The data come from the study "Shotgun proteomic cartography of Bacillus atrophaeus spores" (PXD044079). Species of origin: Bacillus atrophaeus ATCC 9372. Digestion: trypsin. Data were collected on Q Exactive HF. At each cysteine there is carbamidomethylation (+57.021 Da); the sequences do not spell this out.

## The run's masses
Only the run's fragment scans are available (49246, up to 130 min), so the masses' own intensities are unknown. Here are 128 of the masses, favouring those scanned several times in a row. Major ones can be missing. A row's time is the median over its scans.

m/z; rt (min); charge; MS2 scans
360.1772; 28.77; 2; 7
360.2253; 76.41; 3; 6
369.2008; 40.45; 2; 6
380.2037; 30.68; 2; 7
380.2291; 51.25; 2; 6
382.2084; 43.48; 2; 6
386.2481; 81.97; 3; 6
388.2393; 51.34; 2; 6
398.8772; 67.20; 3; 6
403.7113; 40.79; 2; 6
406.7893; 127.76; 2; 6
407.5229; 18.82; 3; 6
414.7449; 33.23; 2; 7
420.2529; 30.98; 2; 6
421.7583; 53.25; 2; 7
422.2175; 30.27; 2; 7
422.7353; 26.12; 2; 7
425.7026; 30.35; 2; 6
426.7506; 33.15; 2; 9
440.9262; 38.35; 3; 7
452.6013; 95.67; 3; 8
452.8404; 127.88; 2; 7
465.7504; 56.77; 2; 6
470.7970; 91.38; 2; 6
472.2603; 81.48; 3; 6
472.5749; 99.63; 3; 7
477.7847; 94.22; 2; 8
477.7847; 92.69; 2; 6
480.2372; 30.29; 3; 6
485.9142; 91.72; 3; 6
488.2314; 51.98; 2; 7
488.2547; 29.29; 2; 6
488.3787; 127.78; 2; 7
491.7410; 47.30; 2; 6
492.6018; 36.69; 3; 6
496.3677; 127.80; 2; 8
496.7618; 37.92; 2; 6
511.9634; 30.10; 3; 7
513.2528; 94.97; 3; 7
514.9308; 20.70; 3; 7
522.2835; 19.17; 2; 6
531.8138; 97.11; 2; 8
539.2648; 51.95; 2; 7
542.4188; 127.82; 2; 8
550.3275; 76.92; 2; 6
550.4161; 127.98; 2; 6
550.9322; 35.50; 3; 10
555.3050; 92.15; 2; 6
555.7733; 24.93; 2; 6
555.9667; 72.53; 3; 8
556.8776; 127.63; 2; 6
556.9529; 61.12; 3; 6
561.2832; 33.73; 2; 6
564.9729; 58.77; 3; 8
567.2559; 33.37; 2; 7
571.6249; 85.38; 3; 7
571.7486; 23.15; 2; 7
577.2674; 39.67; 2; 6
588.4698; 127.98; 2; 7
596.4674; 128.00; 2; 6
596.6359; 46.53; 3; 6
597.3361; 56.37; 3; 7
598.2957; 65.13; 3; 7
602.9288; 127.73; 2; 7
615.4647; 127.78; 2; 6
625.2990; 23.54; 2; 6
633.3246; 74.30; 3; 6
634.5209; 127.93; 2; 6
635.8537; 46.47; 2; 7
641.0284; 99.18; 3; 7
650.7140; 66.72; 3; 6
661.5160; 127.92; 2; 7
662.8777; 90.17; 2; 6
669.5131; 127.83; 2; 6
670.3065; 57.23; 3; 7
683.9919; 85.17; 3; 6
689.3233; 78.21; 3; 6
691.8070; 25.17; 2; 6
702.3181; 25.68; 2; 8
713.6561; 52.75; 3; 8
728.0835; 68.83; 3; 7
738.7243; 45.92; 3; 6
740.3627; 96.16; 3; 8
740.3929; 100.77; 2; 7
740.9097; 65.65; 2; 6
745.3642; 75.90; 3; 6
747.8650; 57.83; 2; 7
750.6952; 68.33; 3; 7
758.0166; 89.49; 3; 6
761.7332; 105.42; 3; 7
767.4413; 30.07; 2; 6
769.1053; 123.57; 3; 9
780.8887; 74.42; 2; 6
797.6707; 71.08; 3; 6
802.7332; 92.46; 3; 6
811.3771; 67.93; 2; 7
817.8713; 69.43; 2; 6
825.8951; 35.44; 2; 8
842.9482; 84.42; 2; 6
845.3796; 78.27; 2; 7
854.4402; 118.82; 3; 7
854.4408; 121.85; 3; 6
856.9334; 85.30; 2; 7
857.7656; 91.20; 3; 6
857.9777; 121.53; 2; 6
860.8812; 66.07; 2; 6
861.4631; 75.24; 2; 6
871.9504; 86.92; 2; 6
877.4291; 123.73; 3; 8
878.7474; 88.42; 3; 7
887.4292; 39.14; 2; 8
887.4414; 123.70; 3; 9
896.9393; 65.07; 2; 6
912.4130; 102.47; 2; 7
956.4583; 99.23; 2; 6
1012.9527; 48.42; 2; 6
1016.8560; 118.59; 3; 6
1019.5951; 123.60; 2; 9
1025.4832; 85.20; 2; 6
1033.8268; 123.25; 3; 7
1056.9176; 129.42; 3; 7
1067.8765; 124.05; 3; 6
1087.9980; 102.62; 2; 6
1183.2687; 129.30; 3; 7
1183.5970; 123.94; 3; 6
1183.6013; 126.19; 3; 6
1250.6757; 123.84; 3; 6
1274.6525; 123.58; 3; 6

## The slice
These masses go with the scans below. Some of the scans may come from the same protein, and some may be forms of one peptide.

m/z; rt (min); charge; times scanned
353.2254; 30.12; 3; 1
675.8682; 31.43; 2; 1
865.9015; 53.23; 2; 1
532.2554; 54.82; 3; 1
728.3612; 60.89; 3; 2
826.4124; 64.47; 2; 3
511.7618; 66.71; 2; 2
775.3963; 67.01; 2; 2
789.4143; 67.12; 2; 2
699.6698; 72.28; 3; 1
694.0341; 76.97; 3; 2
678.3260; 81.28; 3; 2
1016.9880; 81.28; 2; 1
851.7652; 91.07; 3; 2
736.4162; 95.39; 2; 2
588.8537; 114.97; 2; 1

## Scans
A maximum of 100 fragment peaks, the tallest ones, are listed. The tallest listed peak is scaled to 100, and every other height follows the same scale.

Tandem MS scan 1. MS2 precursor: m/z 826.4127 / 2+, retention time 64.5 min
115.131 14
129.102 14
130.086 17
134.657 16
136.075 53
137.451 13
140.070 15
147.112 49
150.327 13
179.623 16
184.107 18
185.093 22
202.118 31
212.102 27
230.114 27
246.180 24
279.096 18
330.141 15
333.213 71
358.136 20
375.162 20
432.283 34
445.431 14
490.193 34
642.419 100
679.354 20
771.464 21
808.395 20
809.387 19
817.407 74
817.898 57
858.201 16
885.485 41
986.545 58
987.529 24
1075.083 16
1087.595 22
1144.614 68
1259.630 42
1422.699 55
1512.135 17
Fragment matches:
642.419,y6
817.407,precursor-H2O^2
333.213,y3
1144.614,y11
986.545,y9
817.898,precursor-NH3^2
1422.699,y13
136.075,immonium Y
147.112,y1
1259.630,y12
490.193,b4-H2O
432.283,y4
202.118,a2
212.102,b2-H2O
230.114,b2
246.180,y2
1087.595,y10
771.464,y7
375.162,b3-H2O
279.096,int(YD)
130.086,y1-NH3
129.102,y1-H2O
Proposed peptide: QTYDGTTNEPIVSVK, secure, 99%
From: Multifunctional fusion protein (secD, A0ABN3ZG29)

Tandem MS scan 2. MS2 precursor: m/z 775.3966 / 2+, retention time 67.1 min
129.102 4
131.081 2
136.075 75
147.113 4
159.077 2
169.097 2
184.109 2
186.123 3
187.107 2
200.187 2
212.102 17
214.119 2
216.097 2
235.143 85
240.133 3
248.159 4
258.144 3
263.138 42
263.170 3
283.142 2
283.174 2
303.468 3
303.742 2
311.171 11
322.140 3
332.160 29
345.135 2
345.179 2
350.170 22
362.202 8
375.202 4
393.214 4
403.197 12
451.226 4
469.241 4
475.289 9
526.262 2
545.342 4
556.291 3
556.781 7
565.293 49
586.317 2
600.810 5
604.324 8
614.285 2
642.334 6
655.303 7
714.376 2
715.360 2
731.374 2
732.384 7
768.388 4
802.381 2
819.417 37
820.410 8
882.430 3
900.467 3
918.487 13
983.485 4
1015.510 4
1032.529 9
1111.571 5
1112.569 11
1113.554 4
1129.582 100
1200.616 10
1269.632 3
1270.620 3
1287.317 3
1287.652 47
Fragment matches:
1129.582,y10
235.143,a2
136.075,immonium Y
565.293,y10^2
1287.652,y12
263.138,b2
819.417,y7
332.160,b3-H2O
350.170,b3
212.102,int(PN)
918.487,y8
403.197,b4-H2O
311.171,int(PNV)
1200.616,y11
1032.529,y9
475.289,y4
604.324,y5
362.202,y3
556.781,y10-NH3^2
732.384,y6
655.303,int(PNVSQE)
600.810,y11^2
1111.571,y10-H2O
129.102,y1-H2O
248.159,y2
147.113,y1
1015.510,y9-NH3
1270.620,y12-NH3
1269.632,y12-H2O
240.133,int(VSA-H2O)
186.123,int(NV-CO)
900.467,y8-H2O
258.144,int(VSA)
556.291,y10-H2O^2
715.360,y6-NH3
159.077,int(SA)
184.109,int(PN-CO)
345.179,y3-NH3
131.081,int(SA-CO)
169.097,int(AP)
731.374,b7
526.262,int(PNVSQ)
714.376,y6-H2O
216.097,int(SQ)
586.317,y5-H2O
214.119,int(NV)
614.285,b6-H2O
187.107,int(VS)
Proposed peptide: YVSAPNVSQELNTK, secure, 99%
From: Multifunctional fusion protein (secD, A0ABN3ZG29)

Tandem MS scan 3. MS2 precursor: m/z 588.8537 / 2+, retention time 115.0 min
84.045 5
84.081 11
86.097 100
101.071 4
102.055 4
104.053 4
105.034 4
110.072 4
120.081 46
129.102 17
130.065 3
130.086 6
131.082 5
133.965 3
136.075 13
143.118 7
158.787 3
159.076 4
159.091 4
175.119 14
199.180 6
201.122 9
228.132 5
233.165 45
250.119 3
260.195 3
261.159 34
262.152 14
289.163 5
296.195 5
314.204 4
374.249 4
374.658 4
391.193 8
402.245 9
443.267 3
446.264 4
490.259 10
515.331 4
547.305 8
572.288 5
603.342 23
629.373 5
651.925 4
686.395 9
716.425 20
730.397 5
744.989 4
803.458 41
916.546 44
Fragment matches:
86.097,immonium L/I
120.081,immonium F
233.165,a2
916.546,y8
803.458,y7
261.159,b2
603.342,y5
716.425,y6
262.152,y2
175.119,y1
490.259,y4
201.122,int(LS)
391.193,y3
84.045,immonium E-H2O
296.195,int(LLS-H2O)
314.204,int(LLS)
374.249,b3
102.055,immonium E
443.267,b4-H2O
Proposed peptide: FLLSLLVESR, secure, 99%
From: Multifunctional fusion protein (secD, A0ABN3ZG29)

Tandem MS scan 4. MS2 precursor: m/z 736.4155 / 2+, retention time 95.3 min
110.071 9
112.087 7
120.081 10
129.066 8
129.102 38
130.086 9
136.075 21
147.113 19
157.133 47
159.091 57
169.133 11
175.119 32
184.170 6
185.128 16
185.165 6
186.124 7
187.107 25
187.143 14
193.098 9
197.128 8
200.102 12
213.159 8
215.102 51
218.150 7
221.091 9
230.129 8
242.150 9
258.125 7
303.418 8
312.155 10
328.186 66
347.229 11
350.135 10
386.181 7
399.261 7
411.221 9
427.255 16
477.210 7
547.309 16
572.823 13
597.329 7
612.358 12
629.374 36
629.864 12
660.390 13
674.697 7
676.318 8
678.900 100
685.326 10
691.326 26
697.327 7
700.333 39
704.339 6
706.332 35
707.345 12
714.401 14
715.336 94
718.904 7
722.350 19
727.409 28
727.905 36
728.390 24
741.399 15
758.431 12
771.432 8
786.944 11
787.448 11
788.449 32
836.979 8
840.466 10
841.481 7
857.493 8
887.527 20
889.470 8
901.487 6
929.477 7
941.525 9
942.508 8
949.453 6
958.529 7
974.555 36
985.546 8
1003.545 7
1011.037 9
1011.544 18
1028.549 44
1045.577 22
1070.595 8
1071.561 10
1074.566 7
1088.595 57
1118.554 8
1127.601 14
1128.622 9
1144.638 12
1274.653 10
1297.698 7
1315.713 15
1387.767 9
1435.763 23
Fragment matches:
678.900,y12^2
328.186,b3
215.102,b2
1028.549,y9-NH3
727.905,precursor-NH3^2
175.119,y1
727.409,precursor-H2O^2
187.107,a2
1045.577,y9
427.255,b4
741.399,y6-NH3
714.401,b7
1127.601,y10-NH3
572.823,y10^2
758.431,y6
1144.638,y10
612.358,y5-NH3
840.466,y7-NH3
941.525,y8-NH3
857.493,y7
597.329,b6-H2O
1297.698,b12
958.529,y8
112.087,immonium R-NH3
399.261,a4
Proposed peptide: DVLVSTVEALNRR, secure, 99%
From: Multifunctional fusion protein (secD, A0ABN3ZG29)
Likely interfering peptide: GAAWNSVQIAESLK (2+, m/z 737.39): b2 129.066, y1 147.113, b3 200.102, y3 347.229, b4 386.181, y5 547.309, y6 660.390, y7 788.449, y9 974.555, y10 1088.595

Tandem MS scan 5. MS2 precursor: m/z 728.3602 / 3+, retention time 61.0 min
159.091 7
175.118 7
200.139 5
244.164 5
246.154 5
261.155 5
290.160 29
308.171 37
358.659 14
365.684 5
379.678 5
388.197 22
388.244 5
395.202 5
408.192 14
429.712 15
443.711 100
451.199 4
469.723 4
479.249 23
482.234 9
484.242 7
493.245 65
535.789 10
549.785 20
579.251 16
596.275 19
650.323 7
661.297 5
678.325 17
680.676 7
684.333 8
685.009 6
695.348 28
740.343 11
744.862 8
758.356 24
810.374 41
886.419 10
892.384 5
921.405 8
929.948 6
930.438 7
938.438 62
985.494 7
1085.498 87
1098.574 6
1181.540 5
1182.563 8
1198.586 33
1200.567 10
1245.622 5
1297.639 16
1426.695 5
Fragment matches:
443.711,b8^2
1085.498,y9
493.245,b9^2
938.438,y8
810.374,y7
308.171,b3
1198.586,y10
290.160,b3-H2O
695.348,y6
758.356,b7
549.785,b10^2
596.275,y5
678.325,y6-NH3
579.251,y5-NH3
1297.639,y11
740.343,b7-H2O
886.419,b8
482.234,y4
744.862,b13^2
921.405,y8-NH3
985.494,b9
484.242,b9-H2O^2
175.118,y1
1098.574,b10
929.948,y16-NH3^2
1245.622,b11
395.202,y3
379.678,b7^2
1181.540,y10-NH3
469.723,y8^2
Proposed peptide: GIHPESHQVIFQDVNSGYR, secure, 99%
From: Large ribosomal subunit protein bL31B (rpmE2, A0ABM5M075)

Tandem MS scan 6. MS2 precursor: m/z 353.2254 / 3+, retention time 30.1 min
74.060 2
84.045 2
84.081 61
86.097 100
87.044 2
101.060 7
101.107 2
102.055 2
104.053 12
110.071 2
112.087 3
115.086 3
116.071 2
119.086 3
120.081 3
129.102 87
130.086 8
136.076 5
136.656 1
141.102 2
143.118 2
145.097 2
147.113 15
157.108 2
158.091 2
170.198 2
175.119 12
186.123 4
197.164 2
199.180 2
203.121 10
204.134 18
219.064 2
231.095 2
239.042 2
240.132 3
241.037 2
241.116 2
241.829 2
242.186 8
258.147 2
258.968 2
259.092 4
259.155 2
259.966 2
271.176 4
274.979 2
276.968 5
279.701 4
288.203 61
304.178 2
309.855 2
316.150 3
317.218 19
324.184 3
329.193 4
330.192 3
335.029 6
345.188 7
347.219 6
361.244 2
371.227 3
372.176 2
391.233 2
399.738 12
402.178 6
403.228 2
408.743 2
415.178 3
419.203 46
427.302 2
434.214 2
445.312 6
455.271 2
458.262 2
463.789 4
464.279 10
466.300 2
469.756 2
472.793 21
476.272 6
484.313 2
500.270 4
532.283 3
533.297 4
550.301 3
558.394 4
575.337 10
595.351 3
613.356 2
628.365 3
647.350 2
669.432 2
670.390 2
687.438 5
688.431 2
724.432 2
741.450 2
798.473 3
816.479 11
Fragment matches:
86.097,immonium L/I
129.102,y1-H2O
84.081,immonium K-NH3
472.793,y8^2
317.218,y3
204.134,y2
147.113,y1
399.738,y7-H2O^2
816.479,y7
464.279,y8-NH3^2
130.086,y1-NH3
242.186,b2
445.312,y4
347.219,precursor-H2O^3
687.438,y6
186.123,y2-H2O
558.394,y5
500.270,b4
463.789,y8-H2O^2
279.701,y5^2
595.351,b5-H2O
371.227,b3
798.473,y7-H2O
74.060,y1^2
613.356,b5
741.450,b6
102.055,immonium E
101.107,immonium K
372.176,int(EEL)
427.302,y4-H2O
669.432,y6-H2O
484.313,int(ELKL)
724.432,b6-NH3
408.743,y7^2
84.045,immonium E-H2O
Proposed peptide: IKEELKLGK, secure, 99%
From: Multifunctional fusion protein (secD, A0ABN3ZG29)

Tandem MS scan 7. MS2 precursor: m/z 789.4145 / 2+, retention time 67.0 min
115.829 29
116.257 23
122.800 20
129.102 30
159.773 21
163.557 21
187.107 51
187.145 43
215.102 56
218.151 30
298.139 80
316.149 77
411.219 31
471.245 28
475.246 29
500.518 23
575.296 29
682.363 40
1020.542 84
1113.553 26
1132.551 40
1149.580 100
Fragment matches:
1149.580,y10
1020.542,y9
298.139,b3-H2O
316.149,b3
215.102,b2
187.107,a2
1132.551,y10-NH3
682.363,y12^2
411.219,b4-H2O
218.151,y2
129.102,y1-H2O
575.296,y10^2
475.246,y4
Proposed peptide: DVTIEGNFKVQEAK, probable, 90%
From: Multifunctional fusion protein (secD, A0ABN3ZG29)

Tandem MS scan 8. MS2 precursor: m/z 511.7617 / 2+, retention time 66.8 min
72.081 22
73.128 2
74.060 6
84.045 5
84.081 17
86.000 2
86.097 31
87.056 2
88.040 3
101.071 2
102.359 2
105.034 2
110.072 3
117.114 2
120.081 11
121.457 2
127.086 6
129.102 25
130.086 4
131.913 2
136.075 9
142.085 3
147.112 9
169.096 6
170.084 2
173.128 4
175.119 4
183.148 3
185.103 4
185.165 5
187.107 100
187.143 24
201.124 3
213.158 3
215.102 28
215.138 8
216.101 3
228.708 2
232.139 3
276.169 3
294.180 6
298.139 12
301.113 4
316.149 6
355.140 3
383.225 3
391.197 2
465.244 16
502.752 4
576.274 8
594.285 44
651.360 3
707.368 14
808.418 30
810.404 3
Relative to scan 7, the neutral mass is about 555.31 Da lighter. Shared peaks include scan 7's b2 and b3. Shifted by that mass: scan 7's y9 to 465.244 (y4 here), y10 to 594.285 (y5 here).
Fragment matches:
187.107,a2
594.285,y5
86.097,immonium L/I
808.418,y7
215.102,b2
129.102,y1-H2O
187.143,int(TI-CO)
72.081,immonium V
84.081,immonium K-NH3
465.244,y4
707.368,y6
298.139,b3-H2O
120.081,immonium F
147.112,y1
215.138,int(TI)
576.274,y5-H2O
316.149,b3
74.060,immonium T
294.180,y2
84.045,immonium E-H2O
173.128,int(VT-CO)
130.086,y1-NH3
301.113,int(EGN)
502.752,precursor-H2O^2
201.124,int(VT)
276.169,y2-H2O
88.040,a1
391.197,y3-NH3
87.056,immonium N
Proposed peptide: DVTIEGNFK, secure, 99%
From: Multifunctional fusion protein (secD, A0ABN3ZG29)

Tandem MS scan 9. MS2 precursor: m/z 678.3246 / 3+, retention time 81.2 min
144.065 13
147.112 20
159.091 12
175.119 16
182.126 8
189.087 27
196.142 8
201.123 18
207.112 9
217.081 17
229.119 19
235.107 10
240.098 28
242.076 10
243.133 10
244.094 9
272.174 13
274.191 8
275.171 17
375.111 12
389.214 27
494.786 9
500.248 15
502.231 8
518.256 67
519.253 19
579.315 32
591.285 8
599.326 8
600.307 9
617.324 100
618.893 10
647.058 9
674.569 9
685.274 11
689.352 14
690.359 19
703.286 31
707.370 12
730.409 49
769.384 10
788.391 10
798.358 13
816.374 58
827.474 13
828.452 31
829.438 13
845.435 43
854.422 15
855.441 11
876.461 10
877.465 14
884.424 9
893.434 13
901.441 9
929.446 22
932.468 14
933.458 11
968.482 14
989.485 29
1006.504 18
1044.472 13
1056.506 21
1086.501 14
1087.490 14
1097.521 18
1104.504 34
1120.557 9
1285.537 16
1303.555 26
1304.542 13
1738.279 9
Fragment matches:
617.324,y6
518.256,y5
816.374,b7
730.409,y7
845.435,y8
1104.504,y11
703.286,b6
989.485,y10
189.087,a2
389.214,y4
1303.555,b12
929.446,b8
147.112,y1
229.119,int(LD)
201.123,y2-NH3
217.081,b2
275.171,y3
1285.537,b12-H2O
500.248,y5-H2O
932.468,y9
1086.501,y11-H2O
1087.490,y11-NH3
1044.472,b9
798.358,b7-H2O
375.111,int(DGSD)
685.274,b6-H2O
243.133,int(EL)
244.094,int(EN)
Proposed peptide: DTNDKELLDGSDLVENGAK, secure, 99%
From: Multifunctional fusion protein (secD, A0ABN3ZG29)

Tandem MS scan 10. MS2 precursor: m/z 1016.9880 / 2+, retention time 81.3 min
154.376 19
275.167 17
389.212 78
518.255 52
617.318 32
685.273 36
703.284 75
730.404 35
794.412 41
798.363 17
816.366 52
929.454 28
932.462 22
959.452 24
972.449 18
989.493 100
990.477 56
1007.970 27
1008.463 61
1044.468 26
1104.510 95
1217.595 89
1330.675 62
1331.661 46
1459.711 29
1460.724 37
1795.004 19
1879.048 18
The same neutral mass as scan 9, at another charge and at about the same time. Recurring here: that scan's y3, y4, y5, y6, y7, y9, y10 and y11.
Fragment matches:
989.493,y10
1104.510,y11
1217.595,y12
389.212,y4
703.284,b6
1330.675,y13
1008.463,precursor-NH3^2
518.255,y5
816.366,b7
794.412,y15^2
1460.724,y14+i
685.273,b6-H2O
730.404,y7
617.318,y6
1459.711,y14
929.454,b8
1007.970,precursor-H2O^2
1044.468,b9
959.452,y18^2
932.462,y9
972.449,y10-NH3
798.363,b7-H2O
275.167,y3
Proposed peptide: DTNDKELLDGSDLVENGAK, secure, 99%
From: Multifunctional fusion protein (secD, A0ABN3ZG29)

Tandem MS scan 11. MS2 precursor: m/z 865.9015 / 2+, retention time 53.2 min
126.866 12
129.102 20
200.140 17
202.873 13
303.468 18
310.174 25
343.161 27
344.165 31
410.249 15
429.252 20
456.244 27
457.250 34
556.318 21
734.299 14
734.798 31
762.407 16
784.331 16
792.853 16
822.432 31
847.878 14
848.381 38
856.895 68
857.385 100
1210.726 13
Fragment matches: no assignments
Proposed peptide: unidentified

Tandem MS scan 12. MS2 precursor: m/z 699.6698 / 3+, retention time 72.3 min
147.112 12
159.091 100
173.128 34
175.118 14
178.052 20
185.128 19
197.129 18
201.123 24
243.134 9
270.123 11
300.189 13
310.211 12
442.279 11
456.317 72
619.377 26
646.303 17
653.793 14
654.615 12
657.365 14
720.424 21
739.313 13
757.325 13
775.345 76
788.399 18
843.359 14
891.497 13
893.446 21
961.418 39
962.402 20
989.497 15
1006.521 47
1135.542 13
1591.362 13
Fragment matches:
159.091,immonium W
775.345,b7
456.317,y4
1006.521,y9
961.418,b8
619.377,y5
720.424,y6
197.129,int(PV)
646.303,b6
989.497,y9-NH3
891.497,y8
739.313,b13^2
757.325,b7-H2O
1135.542,y10
310.211,int(PVI)
147.112,y1
Proposed peptide: KSEETAEWEDGNTYPVIK as its M+1 isotope, secure, 99%
From: Large ribosomal subunit protein bL31B (rpmE2, A0ABM5M075)

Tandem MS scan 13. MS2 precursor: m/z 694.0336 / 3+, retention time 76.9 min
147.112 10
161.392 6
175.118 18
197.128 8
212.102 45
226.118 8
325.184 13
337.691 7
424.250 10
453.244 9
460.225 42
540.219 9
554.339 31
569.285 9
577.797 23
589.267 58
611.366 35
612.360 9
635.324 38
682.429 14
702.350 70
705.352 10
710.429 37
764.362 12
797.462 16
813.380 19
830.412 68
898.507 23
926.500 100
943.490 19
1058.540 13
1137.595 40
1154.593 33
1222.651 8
Fragment matches:
926.500,b9
702.350,y6
830.412,y7
589.267,y5
212.102,int(PN)
460.225,y4
1137.595,b11
710.429,b7
611.366,b6
1154.593,y10
554.339,b5
898.507,a9
577.797,y10^2
943.490,y8
813.380,y7-NH3
175.118,y1
797.462,b8
682.429,a7
325.184,int(PNI)
569.285,y10-NH3^2
453.244,int(PNIQ)
Proposed peptide: RANVLGVSEPNIQIEGNNR, secure, 99%
From: Multifunctional fusion protein (secD, A0ABN3ZG29)

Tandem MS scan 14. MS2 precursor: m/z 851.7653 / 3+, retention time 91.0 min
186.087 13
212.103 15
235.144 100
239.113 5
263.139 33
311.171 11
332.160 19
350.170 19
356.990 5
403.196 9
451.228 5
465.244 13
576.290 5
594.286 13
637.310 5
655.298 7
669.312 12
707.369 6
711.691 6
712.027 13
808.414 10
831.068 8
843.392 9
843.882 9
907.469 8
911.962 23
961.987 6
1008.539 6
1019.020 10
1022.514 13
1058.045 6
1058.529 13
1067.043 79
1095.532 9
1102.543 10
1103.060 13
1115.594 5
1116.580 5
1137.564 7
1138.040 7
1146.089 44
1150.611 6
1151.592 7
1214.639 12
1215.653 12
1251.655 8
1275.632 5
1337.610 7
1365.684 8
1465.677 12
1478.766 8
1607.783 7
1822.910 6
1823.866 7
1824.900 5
Compared with scan 2, this peptide measures about 1003.50 Da heavier. The peaks in common include scan 2's b2 and b3. Moved by the same mass: scan 2's y1 to 1150.611 (y10 here), y2 to 1251.655 (y11 here), y3 to 1365.684 (y12 here), y4 to 1478.766 (y13 here), y7 to 1822.910 (y16 here).
Fragment matches:
235.144,a2
1067.043,y19^2
1146.089,y21^2
263.139,b2
911.962,y16^2
350.170,b3
332.160,b3-H2O
212.103,int(PN)
465.244,y4
1058.529,y19-NH3^2
1022.514,y9
594.286,y5
311.171,int(PNV)
808.414,y7
403.196,b4-H2O
1478.766,y13
1251.655,y11
1365.684,y12
655.298,int(PNVSQE)
1137.564,y21-NH3^2
1058.045,y19-H2O^2
1150.611,y10
1822.910,y16
707.369,y6
Proposed peptide: YVSAPNVSQELNTKDVTIEGNFK, secure, 99%
From: Multifunctional fusion protein (secD, A0ABN3ZG29)

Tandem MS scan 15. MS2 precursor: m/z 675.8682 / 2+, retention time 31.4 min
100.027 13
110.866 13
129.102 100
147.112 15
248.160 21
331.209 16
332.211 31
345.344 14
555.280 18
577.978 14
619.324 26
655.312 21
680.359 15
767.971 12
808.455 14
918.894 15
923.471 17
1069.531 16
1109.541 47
Fragment matches:
129.102,y1-H2O
1109.541,y10
619.324,y11^2
248.160,y2
555.280,y10^2
923.471,y8
680.359,y6
147.112,y1
808.455,y7
Proposed peptide: LKDADKFGEVTK, secure, 99%
From: Multifunctional fusion protein (secD, A0ABN3ZG29)

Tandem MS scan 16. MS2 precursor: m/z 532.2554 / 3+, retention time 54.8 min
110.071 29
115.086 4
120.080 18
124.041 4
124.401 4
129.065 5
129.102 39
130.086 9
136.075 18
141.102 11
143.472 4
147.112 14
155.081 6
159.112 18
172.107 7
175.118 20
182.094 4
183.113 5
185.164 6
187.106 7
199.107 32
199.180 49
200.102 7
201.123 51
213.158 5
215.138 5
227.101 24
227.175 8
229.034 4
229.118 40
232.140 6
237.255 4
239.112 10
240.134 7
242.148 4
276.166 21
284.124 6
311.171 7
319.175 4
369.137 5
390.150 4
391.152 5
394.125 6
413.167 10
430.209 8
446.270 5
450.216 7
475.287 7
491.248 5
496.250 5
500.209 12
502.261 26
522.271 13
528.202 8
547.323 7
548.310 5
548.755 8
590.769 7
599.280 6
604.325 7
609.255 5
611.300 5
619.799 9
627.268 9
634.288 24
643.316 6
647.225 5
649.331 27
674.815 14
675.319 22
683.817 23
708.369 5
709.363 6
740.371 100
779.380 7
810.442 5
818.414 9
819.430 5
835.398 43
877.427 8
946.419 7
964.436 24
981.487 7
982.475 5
Fragment matches:
740.371,y6
201.123,a2
229.118,b2
110.071,immonium H
634.288,y11^2
683.817,y12^2
675.319,y12-H2O^2+i
175.118,y1
136.075,immonium Y
120.080,immonium F
674.815,y12-H2O^2
430.209,y7-H2O^2
877.427,y7
590.769,y10^2
232.140,y2
643.316,y5
496.250,y4
Proposed peptide: VEVSSDTHPFYTGR, secure, 99%
From: Large ribosomal subunit protein bL31B (rpmE2, A0ABM5M075)

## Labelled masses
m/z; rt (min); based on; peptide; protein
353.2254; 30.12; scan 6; IKEELKLGK; secD
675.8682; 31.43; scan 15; LKDADKFGEVTK; secD
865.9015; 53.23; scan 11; no label; -
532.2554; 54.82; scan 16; VEVSSDTHPFYTGR; rpmE2
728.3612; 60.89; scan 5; GIHPESHQVIFQDVNSGYR; rpmE2
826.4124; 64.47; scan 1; QTYDGTTNEPIVSVK; secD
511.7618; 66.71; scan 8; DVTIEGNFK; secD
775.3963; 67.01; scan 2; YVSAPNVSQELNTK; secD
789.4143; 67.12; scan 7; DVTIEGNFKVQEAK; secD
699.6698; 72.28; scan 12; KSEETAEWEDGNTYPVIK as its M+1 isotope; rpmE2
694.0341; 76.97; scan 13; RANVLGVSEPNIQIEGNNR; secD
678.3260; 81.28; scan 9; DTNDKELLDGSDLVENGAK; secD
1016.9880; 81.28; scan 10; DTNDKELLDGSDLVENGAK; secD
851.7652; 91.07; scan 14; YVSAPNVSQELNTKDVTIEGNFK; secD
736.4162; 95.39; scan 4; DVLVSTVEALNRR; secD
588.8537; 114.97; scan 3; FLLSLLVESR; secD

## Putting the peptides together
- Scans 1, 2, 3, 4, 6, 7, 8, 9, 10, 13, 14 and 15: 11 peptides of Multifunctional fusion protein (secD, A0ABN3ZG29). These scans cover residues 59-89, 117-162, 196-223, 332-340 and 403-412 of its 739 residues.
- Scans 5, 12 and 16: 3 peptides of Large ribosomal subunit protein bL31B (rpmE2, A0ABM5M075). These scans cover residues 4-22 and 30-61 of its 82 residues.